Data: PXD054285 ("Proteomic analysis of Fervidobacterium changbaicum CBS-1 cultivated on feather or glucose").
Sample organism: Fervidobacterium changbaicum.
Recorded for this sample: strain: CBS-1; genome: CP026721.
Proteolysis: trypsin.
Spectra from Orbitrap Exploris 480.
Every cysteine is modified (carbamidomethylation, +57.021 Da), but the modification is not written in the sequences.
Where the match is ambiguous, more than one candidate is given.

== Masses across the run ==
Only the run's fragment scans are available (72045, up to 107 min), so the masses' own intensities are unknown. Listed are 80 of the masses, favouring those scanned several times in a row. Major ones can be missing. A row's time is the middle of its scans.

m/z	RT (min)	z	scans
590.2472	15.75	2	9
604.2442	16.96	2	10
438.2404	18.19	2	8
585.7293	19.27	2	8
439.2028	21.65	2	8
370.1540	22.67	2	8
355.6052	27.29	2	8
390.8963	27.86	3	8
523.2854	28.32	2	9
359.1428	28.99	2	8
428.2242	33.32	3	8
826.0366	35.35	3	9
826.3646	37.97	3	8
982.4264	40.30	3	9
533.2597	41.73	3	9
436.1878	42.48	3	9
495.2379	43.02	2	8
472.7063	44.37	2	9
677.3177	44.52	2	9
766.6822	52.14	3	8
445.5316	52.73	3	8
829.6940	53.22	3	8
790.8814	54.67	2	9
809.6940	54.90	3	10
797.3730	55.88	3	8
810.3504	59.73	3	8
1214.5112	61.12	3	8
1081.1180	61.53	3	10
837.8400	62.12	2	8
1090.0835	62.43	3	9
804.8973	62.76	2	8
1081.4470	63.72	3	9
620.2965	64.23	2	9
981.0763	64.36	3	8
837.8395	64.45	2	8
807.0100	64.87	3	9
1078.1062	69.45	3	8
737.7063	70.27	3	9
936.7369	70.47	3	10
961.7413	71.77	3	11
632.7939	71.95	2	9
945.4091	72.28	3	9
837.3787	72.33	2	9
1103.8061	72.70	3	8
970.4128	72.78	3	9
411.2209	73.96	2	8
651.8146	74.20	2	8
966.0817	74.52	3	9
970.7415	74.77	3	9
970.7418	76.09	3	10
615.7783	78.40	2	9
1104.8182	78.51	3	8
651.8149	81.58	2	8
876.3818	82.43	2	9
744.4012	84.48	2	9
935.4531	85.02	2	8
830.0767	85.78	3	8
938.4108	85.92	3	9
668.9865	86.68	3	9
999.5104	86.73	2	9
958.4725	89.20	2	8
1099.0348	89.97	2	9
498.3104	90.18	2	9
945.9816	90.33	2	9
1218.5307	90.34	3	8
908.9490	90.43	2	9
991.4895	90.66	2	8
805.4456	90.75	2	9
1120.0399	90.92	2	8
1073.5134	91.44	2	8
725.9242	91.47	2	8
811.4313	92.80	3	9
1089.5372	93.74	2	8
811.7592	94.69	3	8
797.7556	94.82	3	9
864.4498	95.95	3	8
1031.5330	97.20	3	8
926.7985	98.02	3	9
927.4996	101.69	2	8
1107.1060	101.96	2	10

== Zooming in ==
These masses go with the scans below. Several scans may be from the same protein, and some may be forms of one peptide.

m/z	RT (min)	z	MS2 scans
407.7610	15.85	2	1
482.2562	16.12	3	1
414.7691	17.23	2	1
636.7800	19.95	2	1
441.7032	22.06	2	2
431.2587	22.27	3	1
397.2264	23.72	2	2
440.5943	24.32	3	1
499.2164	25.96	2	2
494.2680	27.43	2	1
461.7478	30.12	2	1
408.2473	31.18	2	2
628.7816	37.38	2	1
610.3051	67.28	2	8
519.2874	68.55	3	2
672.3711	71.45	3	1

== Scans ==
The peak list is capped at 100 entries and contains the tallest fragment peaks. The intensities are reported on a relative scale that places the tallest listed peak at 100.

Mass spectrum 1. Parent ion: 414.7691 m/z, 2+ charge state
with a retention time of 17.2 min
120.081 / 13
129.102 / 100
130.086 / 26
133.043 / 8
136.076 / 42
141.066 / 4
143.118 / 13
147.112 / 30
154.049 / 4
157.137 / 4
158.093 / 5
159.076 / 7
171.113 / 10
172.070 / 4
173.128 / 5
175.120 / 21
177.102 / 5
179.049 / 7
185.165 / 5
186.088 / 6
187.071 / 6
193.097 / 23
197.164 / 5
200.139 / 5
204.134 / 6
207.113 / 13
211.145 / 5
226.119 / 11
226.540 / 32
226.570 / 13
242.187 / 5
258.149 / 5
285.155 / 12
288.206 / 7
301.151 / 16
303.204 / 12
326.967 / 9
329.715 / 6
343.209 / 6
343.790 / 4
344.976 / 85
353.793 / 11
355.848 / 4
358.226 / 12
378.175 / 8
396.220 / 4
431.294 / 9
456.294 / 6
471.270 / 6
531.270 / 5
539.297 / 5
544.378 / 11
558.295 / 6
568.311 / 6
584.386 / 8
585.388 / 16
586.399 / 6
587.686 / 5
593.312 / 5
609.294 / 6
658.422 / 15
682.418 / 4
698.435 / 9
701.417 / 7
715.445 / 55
Explained peaks: [(129.102, "y1-H2O"), (715.445, "y7"), (147.112, "y1"), (130.086, "y1-NH3"), (658.422, "y6"), (143.118, "a2"), (303.204, "y3"), (358.226, "y7++"), (285.155, "b3"), (544.378, "y5"), (171.113, "b2"), (431.294, "y4"), (329.715, "y6++"), (682.418, "b7")]
Assignment: LGNIKGVK, probability 0.99

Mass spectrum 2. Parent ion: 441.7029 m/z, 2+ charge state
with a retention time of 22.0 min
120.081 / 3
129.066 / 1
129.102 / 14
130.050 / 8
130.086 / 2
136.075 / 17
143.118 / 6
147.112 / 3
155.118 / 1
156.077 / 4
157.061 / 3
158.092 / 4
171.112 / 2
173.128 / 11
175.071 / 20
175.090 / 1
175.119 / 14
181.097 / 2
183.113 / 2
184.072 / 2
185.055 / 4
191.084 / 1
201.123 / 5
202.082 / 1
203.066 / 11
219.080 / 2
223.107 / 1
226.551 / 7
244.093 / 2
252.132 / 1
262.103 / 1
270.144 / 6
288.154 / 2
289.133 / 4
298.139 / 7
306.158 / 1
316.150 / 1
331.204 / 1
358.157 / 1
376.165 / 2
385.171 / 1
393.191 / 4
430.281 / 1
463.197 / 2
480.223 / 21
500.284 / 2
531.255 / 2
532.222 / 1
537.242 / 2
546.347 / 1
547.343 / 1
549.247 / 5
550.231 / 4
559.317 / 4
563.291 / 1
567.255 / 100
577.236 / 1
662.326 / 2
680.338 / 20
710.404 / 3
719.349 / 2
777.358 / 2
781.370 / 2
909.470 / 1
Explained peaks: [(567.255, "y5"), (480.223, "y4"), (680.338, "y6"), (175.071, "a2"), (175.119, "y1"), (203.066, "b2"), (173.128, "internal SI-CO"), (298.139, "b3-H2O"), (549.247, "y5-H2O"), (201.123, "internal SI"), (393.191, "y3"), (550.231, "y5-NH3"), (289.133, "y2-NH3"), (185.055, "b2-H2O"), (158.092, "y1-NH3"), (376.165, "y3-NH3"), (244.093, "internal SSS-H2O"), (183.113, "internal SI-H2O"), (288.154, "a3"), (463.197, "y4-NH3"), (662.326, "y6-H2O"), (219.080, "internal SM"), (306.158, "y2"), (262.103, "internal SSS"), (191.084, "internal SM-CO"), (385.171, "b4-H2O"), (316.150, "b3")]
Assignment: DSISSSMR, probability 0.99

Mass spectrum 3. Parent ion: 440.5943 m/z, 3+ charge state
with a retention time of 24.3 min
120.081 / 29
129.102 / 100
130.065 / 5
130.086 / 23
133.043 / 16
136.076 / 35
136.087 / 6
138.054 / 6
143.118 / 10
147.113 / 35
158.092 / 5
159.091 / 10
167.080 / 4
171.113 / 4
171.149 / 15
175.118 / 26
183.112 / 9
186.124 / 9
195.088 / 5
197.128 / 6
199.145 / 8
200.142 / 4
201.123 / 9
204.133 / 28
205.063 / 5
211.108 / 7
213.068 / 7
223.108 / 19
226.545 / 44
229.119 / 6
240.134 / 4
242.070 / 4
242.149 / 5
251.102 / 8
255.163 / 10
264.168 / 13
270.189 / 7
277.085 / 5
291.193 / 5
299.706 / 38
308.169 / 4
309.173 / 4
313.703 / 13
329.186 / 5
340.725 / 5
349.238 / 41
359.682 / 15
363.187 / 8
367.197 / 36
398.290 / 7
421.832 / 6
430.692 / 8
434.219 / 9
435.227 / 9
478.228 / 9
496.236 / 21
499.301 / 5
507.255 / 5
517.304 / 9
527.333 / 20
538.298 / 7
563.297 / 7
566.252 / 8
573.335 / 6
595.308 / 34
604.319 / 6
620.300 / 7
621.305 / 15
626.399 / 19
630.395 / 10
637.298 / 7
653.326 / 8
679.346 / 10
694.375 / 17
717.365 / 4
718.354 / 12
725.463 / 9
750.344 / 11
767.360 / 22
Explained peaks: [(129.102, "y1-H2O"), (367.197, "y3"), (136.076, "Y immonium"), (147.113, "y1"), (595.308, "y5"), (204.133, "y2"), (130.086, "y1-NH3"), (496.236, "y4"), (527.333, "b4"), (626.399, "b5"), (694.375, "y6"), (264.168, "b4++"), (313.703, "b5++"), (255.163, "b4-H2O++"), (478.228, "y4-H2O"), (725.463, "b6"), (186.124, "y2-H2O"), (398.290, "b3"), (270.189, "b2"), (573.335, "y10-H2O++"), (308.169, "y8+++")]
Assignment: RLKEVVVEYGK, probability 0.99

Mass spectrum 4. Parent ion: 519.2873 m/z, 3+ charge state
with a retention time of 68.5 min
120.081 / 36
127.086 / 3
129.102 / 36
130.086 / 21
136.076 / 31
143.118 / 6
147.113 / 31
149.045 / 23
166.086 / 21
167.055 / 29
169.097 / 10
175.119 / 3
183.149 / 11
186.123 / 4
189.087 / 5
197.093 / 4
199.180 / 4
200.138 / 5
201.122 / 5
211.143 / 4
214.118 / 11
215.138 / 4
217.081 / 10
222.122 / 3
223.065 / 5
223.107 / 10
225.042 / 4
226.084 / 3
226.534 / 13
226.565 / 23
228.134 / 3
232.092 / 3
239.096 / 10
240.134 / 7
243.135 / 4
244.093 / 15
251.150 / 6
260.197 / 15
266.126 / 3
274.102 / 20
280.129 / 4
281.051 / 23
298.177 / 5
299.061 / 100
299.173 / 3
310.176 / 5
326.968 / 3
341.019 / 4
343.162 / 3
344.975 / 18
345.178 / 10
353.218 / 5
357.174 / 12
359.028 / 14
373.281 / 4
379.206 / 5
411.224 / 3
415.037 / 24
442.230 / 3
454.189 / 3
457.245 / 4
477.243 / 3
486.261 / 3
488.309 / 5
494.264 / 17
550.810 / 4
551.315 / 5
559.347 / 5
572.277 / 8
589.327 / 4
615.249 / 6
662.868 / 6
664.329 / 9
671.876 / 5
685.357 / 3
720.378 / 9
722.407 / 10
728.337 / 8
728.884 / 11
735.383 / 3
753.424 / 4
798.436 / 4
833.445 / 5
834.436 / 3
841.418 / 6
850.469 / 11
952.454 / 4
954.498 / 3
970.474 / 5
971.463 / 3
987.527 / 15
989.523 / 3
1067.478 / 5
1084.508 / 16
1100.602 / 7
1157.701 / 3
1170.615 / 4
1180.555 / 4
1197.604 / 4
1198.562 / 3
Explained peaks: [(129.102, "y1-H2O"), (136.076, "Y immonium"), (147.113, "y1"), (130.086, "y1-NH3"), (494.264, "y8++"), (987.527, "y8"), (260.197, "y2"), (357.174, "internal NEL"), (214.118, "b2"), (850.469, "y7"), (728.884, "y12++"), (722.407, "y6"), (345.178, "b6-NH3++"), (720.378, "y12-NH3++"), (1100.602, "y9"), (662.868, "y11-H2O++"), (833.445, "y7-NH3"), (551.315, "b5-H2O"), (379.206, "internal LHQ"), (559.347, "y5"), (671.876, "y11++"), (488.309, "y4"), (186.123, "a2"), (197.093, "b2-NH3"), (373.281, "y3"), (550.810, "y9++"), (343.162, "b3"), (834.436, "b7"), (486.261, "y12+++")]
Assignment: VNELLHQYADIIK, probability 0.99

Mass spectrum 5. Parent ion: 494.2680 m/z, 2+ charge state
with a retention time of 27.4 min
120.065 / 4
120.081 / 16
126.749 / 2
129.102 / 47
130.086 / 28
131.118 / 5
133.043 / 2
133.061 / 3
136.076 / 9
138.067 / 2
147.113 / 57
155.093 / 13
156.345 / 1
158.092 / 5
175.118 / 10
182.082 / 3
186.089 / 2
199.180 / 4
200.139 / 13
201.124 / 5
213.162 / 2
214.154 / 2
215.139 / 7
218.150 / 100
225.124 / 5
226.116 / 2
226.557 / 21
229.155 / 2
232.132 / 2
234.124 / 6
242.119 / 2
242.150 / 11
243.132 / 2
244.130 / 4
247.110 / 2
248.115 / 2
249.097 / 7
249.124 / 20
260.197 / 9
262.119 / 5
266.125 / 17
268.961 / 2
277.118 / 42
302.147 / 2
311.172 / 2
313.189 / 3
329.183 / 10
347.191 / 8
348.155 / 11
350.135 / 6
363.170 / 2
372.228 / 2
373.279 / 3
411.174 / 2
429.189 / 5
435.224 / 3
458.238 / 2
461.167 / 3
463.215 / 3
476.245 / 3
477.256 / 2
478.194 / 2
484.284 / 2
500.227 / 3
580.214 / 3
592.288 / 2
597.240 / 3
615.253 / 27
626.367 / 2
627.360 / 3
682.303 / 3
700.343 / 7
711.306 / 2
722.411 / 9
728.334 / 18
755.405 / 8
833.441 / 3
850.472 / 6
Relative to scan 4, this peptide measures about 568.32 Da lighter. Shared peaks include scan 4's y1, y2, y3, y6 and y7. Shifted by that mass: that scan's b7 to 266.125 (b2 here).
Explained peaks: [(147.113, "y1"), (129.102, "y1-H2O"), (130.086, "y1-NH3"), (615.253, "b5"), (728.334, "b6"), (266.125, "b2"), (722.411, "y6"), (260.197, "y2"), (136.076, "Y immonium"), (249.097, "b2-NH3"), (700.343, "a6"), (350.135, "internal YAD"), (850.472, "y7"), (429.189, "b3"), (373.279, "y3"), (833.441, "y7-NH3"), (500.227, "b4"), (597.240, "b5-H2O"), (478.194, "internal QYAD"), (248.115, "b2-H2O"), (411.174, "b3-H2O"), (711.306, "b6-NH3")]
Assignment: HQYADIIK, probability 0.99

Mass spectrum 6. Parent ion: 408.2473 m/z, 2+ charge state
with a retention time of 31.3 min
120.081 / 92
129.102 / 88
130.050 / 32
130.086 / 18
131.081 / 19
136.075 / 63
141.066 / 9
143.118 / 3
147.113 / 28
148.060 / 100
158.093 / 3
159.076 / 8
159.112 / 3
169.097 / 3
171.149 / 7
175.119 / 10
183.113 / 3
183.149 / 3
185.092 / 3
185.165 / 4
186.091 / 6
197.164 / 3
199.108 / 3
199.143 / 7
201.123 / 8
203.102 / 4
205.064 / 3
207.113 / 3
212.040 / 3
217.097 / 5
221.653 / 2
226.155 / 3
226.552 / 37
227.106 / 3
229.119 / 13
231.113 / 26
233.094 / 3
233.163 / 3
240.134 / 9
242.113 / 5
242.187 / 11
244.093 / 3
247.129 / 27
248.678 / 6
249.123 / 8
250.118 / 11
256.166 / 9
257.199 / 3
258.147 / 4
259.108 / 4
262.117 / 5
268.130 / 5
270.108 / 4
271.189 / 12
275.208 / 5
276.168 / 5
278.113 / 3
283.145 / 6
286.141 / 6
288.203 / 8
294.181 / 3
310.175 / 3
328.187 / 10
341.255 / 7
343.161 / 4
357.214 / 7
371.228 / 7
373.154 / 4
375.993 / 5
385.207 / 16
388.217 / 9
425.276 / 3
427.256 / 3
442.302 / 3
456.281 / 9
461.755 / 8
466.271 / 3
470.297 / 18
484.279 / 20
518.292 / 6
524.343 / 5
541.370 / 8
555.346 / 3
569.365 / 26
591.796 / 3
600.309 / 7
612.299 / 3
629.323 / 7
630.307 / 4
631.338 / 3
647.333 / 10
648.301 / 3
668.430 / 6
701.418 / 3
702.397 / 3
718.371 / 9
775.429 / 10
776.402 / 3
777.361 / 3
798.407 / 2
Explained peaks: [(148.060, "y1"), (130.050, "y1-H2O"), (247.129, "y2"), (569.365, "b5"), (470.297, "b4"), (229.119, "y2-H2O"), (242.187, "b2"), (328.187, "y3-H2O"), (456.281, "internal KEVV"), (541.370, "a5"), (371.228, "b3"), (357.214, "internal KEV"), (668.430, "b6"), (702.397, "y6"), (427.256, "y4-H2O"), (442.302, "a4")]
Assignment: LKEVVVE, probability 0.98

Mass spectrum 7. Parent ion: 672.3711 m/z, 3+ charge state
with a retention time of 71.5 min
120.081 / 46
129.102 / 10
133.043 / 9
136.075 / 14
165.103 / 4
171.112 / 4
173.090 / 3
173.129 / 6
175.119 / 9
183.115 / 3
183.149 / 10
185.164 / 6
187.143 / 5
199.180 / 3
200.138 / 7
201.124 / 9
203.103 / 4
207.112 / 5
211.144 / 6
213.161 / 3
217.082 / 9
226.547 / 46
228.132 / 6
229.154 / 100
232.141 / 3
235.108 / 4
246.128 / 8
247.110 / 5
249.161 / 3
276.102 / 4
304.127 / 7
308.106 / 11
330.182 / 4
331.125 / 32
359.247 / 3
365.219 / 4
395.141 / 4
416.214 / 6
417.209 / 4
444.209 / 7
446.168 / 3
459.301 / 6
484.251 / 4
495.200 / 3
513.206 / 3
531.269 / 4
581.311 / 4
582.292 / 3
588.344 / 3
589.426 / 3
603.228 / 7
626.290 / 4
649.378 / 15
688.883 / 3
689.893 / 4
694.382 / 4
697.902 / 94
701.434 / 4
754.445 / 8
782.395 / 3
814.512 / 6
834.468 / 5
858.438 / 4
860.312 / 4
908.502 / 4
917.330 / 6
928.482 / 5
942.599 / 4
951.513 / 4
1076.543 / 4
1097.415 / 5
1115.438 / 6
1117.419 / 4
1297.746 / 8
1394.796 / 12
Explained peaks: [(697.902, "y12++"), (120.081, "F immonium"), (649.378, "y11++"), (1394.796, "y12"), (133.043, "C(cam) immonium"), (201.124, "b2"), (175.119, "y1"), (1297.746, "y11"), (754.445, "y13++"), (814.512, "y7"), (173.129, "a2"), (459.301, "y4"), (834.468, "y14++"), (942.599, "y8"), (701.434, "y6"), (395.141, "internal SFC"), (330.182, "b3-H2O"), (951.513, "y16++"), (588.344, "y5"), (183.115, "b2-H2O")]
Assignment: LSFCLPPEEKIIEGVKR, probability 0.99

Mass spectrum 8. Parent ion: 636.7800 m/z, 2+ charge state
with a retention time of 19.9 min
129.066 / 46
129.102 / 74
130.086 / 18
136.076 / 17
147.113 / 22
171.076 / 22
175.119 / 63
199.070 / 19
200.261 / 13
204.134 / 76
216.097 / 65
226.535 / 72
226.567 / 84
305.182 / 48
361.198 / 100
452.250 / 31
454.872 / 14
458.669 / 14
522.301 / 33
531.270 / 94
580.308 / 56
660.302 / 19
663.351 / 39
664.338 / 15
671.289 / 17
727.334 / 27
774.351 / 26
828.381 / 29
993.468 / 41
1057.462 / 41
Explained peaks: [(204.134, "y2"), (129.102, "y1-H2O"), (216.097, "b2"), (580.308, "y6"), (305.182, "y3"), (993.468, "y10-CH4SO"), (1057.462, "y10"), (452.250, "y4"), (147.113, "y1"), (199.070, "b2-NH3"), (130.086, "y1-NH3")]
Assignment: TNNDTM(ox)GAFTGK, probability 0.99

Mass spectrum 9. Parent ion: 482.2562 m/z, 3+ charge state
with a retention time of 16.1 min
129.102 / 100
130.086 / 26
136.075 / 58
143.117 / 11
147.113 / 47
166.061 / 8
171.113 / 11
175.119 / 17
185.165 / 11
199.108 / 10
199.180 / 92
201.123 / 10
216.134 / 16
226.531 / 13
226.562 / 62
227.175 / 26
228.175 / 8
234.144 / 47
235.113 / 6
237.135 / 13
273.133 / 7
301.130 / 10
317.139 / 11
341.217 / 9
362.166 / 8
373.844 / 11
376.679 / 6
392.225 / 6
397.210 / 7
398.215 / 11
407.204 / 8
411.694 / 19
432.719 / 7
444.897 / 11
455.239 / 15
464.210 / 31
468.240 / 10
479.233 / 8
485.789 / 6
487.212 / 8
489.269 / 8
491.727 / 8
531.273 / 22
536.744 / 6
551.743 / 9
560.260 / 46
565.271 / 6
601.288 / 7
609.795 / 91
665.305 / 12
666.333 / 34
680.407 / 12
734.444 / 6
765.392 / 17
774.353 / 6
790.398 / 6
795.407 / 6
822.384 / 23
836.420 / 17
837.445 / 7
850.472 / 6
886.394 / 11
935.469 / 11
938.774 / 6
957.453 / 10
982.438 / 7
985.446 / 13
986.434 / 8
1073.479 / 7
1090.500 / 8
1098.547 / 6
Explained peaks: [(129.102, "y1-H2O"), (199.180, "a2"), (609.795, "y10++"), (136.075, "Y immonium"), (234.144, "y2"), (147.113, "y1"), (560.260, "y9++"), (666.333, "y11++"), (227.175, "b2"), (130.086, "y1-NH3"), (216.134, "y2-H2O"), (237.135, "internal VH"), (373.844, "y9+++"), (199.108, "y3++"), (468.240, "y4"), (551.743, "y9-NH3++"), (228.175, "b2 isotope"), (491.727, "y8++"), (489.269, "b8++"), (601.288, "y10-NH3++"), (397.210, "y3"), (734.444, "b6"), (565.271, "y5-NH3")]
Assignment: IIVHDRENAYSK, probability 0.99

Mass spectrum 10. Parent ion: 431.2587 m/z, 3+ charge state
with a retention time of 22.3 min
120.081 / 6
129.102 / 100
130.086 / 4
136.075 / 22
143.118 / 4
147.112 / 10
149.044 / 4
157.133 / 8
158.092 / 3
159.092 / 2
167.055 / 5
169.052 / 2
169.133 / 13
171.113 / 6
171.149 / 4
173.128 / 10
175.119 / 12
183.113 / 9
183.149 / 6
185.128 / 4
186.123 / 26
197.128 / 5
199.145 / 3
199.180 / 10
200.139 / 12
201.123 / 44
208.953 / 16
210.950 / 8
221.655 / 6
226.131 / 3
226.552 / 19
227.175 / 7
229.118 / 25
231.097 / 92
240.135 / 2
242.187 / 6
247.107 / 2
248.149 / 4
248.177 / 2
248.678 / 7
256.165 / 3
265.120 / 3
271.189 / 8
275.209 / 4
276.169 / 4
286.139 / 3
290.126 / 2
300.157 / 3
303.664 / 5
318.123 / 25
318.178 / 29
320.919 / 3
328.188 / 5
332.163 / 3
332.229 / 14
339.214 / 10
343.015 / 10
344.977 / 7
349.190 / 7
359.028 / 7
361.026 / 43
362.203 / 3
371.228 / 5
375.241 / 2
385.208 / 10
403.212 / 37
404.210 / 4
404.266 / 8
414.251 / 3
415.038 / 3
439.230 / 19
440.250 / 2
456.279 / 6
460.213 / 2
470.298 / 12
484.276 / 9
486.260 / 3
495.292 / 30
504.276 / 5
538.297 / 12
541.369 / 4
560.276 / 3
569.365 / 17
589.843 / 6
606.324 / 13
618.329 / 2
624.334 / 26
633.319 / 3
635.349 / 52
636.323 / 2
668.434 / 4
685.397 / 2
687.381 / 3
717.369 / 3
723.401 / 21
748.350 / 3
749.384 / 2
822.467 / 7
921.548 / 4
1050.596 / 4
Against scan 6, the neutral mass is about 476.27 Da heavier. Recurring here: scan 6's b2, b3, b4, b5 and b6. Shifted by that mass: scan 6's y1 to 624.334 (y5 here), y2 to 723.401 (y6 here).
Explained peaks: [(129.102, "y1-H2O"), (495.292, "y4"), (624.334, "y5"), (136.075, "Y immonium"), (723.401, "y6"), (569.365, "b5"), (332.229, "y3"), (606.324, "y5-H2O"), (470.298, "b4"), (147.112, "y1"), (822.467, "y7"), (242.187, "b2"), (456.279, "internal KEVV"), (589.843, "y10++"), (303.664, "y5-H2O++"), (328.188, "internal EVV"), (371.228, "b3"), (668.434, "b6"), (130.086, "y1-NH3"), (275.209, "y2"), (248.149, "y4++"), (1050.596, "y9"), (541.369, "a5"), (921.548, "y8"), (362.203, "y6++")]
Assignment: LKEVVVEYGKK, probability 0.99

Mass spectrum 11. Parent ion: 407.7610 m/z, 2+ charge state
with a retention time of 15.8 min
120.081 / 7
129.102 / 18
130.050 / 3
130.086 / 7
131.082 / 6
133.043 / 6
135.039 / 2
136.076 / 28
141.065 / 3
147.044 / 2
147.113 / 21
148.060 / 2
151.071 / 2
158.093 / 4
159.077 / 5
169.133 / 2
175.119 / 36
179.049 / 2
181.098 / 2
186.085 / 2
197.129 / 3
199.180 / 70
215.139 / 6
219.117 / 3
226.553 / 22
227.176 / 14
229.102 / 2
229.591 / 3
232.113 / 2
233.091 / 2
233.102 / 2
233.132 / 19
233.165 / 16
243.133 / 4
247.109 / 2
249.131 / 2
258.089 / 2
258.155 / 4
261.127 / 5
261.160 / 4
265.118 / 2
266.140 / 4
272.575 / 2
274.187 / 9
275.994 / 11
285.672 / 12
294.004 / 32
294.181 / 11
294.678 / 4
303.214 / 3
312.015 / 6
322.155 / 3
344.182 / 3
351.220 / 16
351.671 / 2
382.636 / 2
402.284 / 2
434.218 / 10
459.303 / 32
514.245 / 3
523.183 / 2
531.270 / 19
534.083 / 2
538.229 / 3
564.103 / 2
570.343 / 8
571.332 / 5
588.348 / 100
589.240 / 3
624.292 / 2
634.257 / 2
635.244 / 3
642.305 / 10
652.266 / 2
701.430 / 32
Compared with scan 7, this peptide measures about 1200.58 Da lighter. The peaks in common include that scan's y1, y4, y5 and y6. Shifted by that mass, divided by the ion's charge: scan 7's y16++ to 351.220 (y6++ here).
Explained peaks: [(588.348, "y5"), (199.180, "a2"), (175.119, "y1"), (459.303, "y4"), (701.430, "y6"), (351.220, "y6++"), (227.176, "b2"), (285.672, "y5-H2O++"), (570.343, "y5-H2O"), (215.139, "internal IE-CO"), (294.678, "y5++"), (243.133, "internal IE"), (158.093, "y1-NH3"), (303.214, "y2"), (402.284, "y3")]
Assignment: IIEGVKR, probability 0.99

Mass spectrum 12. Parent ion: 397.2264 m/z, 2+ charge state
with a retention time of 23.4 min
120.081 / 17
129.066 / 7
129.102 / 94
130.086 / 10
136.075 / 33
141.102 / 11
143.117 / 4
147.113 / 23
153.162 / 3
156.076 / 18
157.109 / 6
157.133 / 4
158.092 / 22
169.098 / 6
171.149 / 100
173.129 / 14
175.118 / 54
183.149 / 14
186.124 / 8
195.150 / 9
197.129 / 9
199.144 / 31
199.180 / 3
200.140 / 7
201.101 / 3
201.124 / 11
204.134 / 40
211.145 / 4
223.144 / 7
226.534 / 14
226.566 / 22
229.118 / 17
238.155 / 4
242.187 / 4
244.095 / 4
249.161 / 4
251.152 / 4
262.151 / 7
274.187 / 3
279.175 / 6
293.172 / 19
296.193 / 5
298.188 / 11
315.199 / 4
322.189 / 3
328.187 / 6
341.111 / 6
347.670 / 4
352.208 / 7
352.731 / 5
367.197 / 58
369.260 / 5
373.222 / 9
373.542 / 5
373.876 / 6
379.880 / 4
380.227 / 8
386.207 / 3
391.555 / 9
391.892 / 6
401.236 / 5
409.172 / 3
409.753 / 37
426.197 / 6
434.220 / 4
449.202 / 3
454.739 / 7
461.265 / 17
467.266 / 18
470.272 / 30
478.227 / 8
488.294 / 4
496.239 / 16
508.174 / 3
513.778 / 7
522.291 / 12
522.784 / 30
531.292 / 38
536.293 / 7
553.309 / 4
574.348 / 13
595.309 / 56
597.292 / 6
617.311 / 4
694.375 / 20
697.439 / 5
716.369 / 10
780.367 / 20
Relative to scan 3, this peptide measures about 526.32 Da lighter. Shared peaks include that scan's y1, y2, y3, y4, y5 and y6. Moved by the same mass: scan 3's b6 to 199.144 (b2 here).
Explained peaks: [(171.149, "a2"), (129.102, "y1-H2O"), (367.197, "y3"), (595.309, "y5"), (204.134, "y2"), (136.075, "Y immonium"), (199.144, "b2"), (147.113, "y1"), (694.375, "y6"), (496.239, "y4"), (130.086, "y1-NH3"), (186.124, "y2-H2O"), (478.227, "y4-H2O"), (328.187, "internal VVE"), (449.202, "internal VEYG")]
Assignment: VVVEYGK, probability 0.99

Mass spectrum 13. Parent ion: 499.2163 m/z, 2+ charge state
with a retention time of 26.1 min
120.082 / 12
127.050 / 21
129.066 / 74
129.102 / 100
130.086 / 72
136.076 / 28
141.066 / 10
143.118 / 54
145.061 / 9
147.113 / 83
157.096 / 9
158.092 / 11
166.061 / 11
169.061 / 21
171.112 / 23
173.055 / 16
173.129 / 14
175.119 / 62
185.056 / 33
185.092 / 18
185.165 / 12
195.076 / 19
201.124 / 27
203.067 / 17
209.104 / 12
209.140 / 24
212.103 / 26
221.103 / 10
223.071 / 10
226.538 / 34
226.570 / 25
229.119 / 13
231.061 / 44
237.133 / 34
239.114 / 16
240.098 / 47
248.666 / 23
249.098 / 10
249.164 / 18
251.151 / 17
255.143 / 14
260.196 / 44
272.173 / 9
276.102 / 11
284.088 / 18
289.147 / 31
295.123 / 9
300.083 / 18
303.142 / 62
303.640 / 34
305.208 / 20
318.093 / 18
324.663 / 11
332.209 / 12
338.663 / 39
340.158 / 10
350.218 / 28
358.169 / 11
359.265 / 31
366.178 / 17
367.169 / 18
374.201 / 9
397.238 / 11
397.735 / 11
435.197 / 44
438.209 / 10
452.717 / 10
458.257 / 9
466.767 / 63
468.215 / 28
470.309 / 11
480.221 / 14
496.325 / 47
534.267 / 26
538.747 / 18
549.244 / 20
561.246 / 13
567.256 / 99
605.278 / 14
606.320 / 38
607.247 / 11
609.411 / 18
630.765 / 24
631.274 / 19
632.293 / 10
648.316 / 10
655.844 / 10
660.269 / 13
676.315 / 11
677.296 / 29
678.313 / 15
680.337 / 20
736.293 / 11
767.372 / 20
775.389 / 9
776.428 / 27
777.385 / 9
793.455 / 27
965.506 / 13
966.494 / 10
Against scan 2, this peptide measures about 115.03 Da heavier. Shared peaks include that scan's y1, y4, y5 and y6. Shifted by that mass: that scan's b2 to 318.093 (b3 here).
Explained peaks: [(567.256, "y5"), (175.119, "y1"), (231.061, "b2"), (549.244, "y5-H2O"), (680.337, "y6"), (767.372, "y7"), (300.083, "b3-H2O"), (318.093, "b3"), (203.067, "a2"), (480.221, "y4"), (158.092, "y1-NH3")]
Assignment: DDSISSSMR, probability 0.85; else other, probability 0.15

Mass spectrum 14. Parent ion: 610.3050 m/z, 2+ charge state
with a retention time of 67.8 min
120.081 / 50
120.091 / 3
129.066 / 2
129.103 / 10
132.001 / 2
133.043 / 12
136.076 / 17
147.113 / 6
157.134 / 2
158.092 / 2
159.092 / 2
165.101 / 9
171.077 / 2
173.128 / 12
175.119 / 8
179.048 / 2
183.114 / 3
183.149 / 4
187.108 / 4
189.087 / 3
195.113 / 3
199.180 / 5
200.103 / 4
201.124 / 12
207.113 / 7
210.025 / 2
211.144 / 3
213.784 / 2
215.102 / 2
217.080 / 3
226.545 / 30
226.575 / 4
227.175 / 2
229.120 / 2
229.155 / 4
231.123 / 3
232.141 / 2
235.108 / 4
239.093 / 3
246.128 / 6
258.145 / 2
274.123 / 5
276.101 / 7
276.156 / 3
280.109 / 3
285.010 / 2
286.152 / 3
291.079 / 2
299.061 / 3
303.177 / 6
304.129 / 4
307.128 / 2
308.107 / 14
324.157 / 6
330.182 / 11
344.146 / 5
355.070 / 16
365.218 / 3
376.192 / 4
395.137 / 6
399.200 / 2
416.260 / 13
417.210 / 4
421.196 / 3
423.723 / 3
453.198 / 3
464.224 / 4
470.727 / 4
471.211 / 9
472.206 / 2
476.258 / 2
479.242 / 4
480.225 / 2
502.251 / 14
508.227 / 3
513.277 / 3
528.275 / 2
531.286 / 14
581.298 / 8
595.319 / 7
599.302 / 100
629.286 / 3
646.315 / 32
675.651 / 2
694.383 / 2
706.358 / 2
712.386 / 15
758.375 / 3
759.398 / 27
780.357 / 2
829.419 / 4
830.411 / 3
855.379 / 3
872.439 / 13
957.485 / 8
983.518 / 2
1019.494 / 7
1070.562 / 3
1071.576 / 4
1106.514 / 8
Compared with scan 7, the neutral mass is about 795.50 Da lighter. Shared peaks include that scan's b2. Shifted by that mass: scan 7's y11 to 502.251 (y4 here), y12 to 599.302 (y5 here).
Explained peaks: [(599.302, "y5"), (120.081, "F immonium"), (712.386, "y6"), (502.251, "y4"), (201.124, "b2"), (173.128, "a2"), (133.043, "C(cam) immonium"), (330.182, "b3-H2O"), (129.103, "y1-H2O"), (1106.514, "y9"), (581.298, "y5-H2O"), (1019.494, "y8"), (324.157, "internal PPE"), (395.137, "internal SFC"), (147.113, "y1"), (453.198, "internal PPEE"), (183.114, "b2-H2O"), (276.156, "y2"), (508.227, "b4"), (694.383, "y6-H2O"), (480.225, "a4"), (258.145, "y2-H2O")]
Assignment: LSFCLPPEEK, probability 0.99
Further peaks fit a co-eluting peptide: SEKHIYAQIIDDIAGR, 3+, precursor 610.32. Ions: y1 175.119, b2 217.080, y2 232.141, y3 303.177, y4 416.260, y5 531.286, b5 595.319, y6 646.315, y7 759.398, b7 829.419, b8 957.485, b9 1070.562, y10 1071.576

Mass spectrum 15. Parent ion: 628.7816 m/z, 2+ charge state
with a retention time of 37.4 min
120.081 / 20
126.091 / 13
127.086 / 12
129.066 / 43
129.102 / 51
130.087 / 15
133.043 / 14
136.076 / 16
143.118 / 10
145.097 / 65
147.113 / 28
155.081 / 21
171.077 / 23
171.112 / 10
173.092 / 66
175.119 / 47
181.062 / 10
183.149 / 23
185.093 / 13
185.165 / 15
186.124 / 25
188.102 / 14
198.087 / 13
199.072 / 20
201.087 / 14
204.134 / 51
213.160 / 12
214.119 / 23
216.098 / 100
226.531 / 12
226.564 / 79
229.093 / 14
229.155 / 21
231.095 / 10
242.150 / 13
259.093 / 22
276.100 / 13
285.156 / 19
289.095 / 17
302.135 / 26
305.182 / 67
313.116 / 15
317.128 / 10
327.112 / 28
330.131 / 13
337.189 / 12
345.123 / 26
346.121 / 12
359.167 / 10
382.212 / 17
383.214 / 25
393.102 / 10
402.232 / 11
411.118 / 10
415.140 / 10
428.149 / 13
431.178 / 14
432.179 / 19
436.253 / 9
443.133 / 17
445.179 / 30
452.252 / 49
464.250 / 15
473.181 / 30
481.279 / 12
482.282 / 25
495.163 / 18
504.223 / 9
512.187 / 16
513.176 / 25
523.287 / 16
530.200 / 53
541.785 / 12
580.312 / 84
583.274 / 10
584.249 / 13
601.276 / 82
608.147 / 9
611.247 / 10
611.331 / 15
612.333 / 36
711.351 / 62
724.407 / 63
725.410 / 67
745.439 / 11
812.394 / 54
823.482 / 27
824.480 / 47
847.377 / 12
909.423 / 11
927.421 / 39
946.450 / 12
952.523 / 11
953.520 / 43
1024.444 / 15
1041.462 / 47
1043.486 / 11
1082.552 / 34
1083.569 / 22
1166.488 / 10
Against scan 8, the neutral mass is about 16.00 Da lighter. The peaks in common include that scan's b2, y1, y2, y3, y4 and y6. Shifted by that mass: that scan's y10 to 1041.462.
Explained peaks: [(216.098, "b2"), (580.312, "y6"), (305.182, "y3"), (711.351, "y7"), (812.394, "y8"), (129.102, "y1-H2O"), (204.134, "y2"), (452.252, "y4"), (1041.462, "y10"), (927.421, "y9"), (147.113, "y1"), (186.124, "y2-H2O"), (120.081, "F immonium"), (199.072, "b2-NH3"), (523.287, "y5"), (1024.444, "y10-NH3"), (313.116, "b3-NH3"), (130.087, "y1-NH3"), (188.102, "a2"), (198.087, "b2-H2O"), (909.423, "y9-H2O")]
Assignment: TNNDTMGAFTGK, probability 0.99

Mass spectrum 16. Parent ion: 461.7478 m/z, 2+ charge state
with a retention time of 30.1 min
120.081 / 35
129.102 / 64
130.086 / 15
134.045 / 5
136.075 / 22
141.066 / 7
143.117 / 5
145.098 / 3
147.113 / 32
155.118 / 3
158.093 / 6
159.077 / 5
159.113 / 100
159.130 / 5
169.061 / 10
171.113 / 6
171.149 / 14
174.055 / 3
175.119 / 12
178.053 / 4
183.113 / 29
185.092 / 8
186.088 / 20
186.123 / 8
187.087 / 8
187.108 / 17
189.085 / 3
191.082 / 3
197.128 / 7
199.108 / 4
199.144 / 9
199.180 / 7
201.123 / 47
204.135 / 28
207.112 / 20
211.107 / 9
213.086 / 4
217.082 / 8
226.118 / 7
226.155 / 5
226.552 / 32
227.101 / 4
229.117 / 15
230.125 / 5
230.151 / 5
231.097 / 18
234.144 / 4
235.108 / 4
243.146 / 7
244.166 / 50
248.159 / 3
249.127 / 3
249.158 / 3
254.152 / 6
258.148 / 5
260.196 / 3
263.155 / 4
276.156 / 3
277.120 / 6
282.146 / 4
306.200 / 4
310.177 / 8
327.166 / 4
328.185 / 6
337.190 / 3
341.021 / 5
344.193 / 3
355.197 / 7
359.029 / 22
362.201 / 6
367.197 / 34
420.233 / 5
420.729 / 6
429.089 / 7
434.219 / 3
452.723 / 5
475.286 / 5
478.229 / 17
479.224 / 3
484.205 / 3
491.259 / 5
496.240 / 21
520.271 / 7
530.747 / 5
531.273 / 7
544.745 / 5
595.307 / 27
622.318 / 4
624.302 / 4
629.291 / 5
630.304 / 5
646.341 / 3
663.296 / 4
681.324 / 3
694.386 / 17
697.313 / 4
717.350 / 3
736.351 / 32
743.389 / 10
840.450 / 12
Against scan 12, this peptide measures about 129.04 Da heavier. Recurring here: scan 12's y1, y2, y3, y4, y5 and y6. Moved by the same mass: that scan's b2 to 328.185 (b3 here).
Explained peaks: [(129.102, "y1-H2O"), (201.123, "a2"), (367.197, "y3"), (147.113, "y1"), (204.135, "y2"), (595.307, "y5"), (136.075, "Y immonium"), (496.240, "y4"), (478.229, "y4-H2O"), (694.386, "y6"), (187.108, "y2-NH3"), (130.086, "y1-NH3"), (229.117, "b2"), (211.107, "b2-H2O"), (310.177, "b3-H2O"), (186.123, "y2-H2O"), (328.185, "b3")]
Assignment: EVVVEYGK, probability 0.99

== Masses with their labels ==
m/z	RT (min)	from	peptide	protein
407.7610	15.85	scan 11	IIEGVKR	PLP-dependent aminotransferase family protein (A0ABX5QUP2)
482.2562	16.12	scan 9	IIVHDRENAYSK	Iron-only hydrogenase system regulator (A0ABX5QU17)
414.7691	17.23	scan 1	LGNIKGVK	Iron-only hydrogenase system regulator (A0ABX5QU17)
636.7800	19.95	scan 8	TNNDTM(ox)GAFTGK	Iron-only hydrogenase system regulator (A0ABX5QU17)
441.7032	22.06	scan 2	DSISSSMR	PLP-dependent aminotransferase family protein (A0ABX5QUP2)
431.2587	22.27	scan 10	LKEVVVEYGKK	PLP-dependent aminotransferase family protein (A0ABX5QUP2)
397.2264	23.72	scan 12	VVVEYGK	PLP-dependent aminotransferase family protein (A0ABX5QUP2)
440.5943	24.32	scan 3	RLKEVVVEYGK	PLP-dependent aminotransferase family protein (A0ABX5QUP2)
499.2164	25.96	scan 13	DDSISSSMR	PLP-dependent aminotransferase family protein (A0ABX5QUP2)
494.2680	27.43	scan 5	HQYADIIK	Iron-only hydrogenase system regulator (A0ABX5QU17)
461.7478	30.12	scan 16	EVVVEYGK	PLP-dependent aminotransferase family protein (A0ABX5QUP2)
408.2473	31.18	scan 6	LKEVVVE	PLP-dependent aminotransferase family protein (A0ABX5QUP2)
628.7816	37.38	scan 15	TNNDTMGAFTGK	Iron-only hydrogenase system regulator (A0ABX5QU17)
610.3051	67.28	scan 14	LSFCLPPEEK	PLP-dependent aminotransferase family protein (A0ABX5QUP2)
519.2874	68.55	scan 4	VNELLHQYADIIK	Iron-only hydrogenase system regulator (A0ABX5QU17)
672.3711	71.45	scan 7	LSFCLPPEEKIIEGVKR	PLP-dependent aminotransferase family protein (A0ABX5QUP2)

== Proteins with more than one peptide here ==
- Scans 1, 4, 5, 8, 9 and 15: 5 peptides of Iron-only hydrogenase system regulator (CBS1_09595, A0ABX5QU17). These scans cover residues 11-35 and 56-75 of its 82 residues.
- Scans 2, 3, 6, 7, 10, 11, 12, 13, 14 and 16: 10 peptides of PLP-dependent aminotransferase family protein (CBS1_01045, A0ABX5QUP2). These scans cover residues 371-407 of its 411 residues.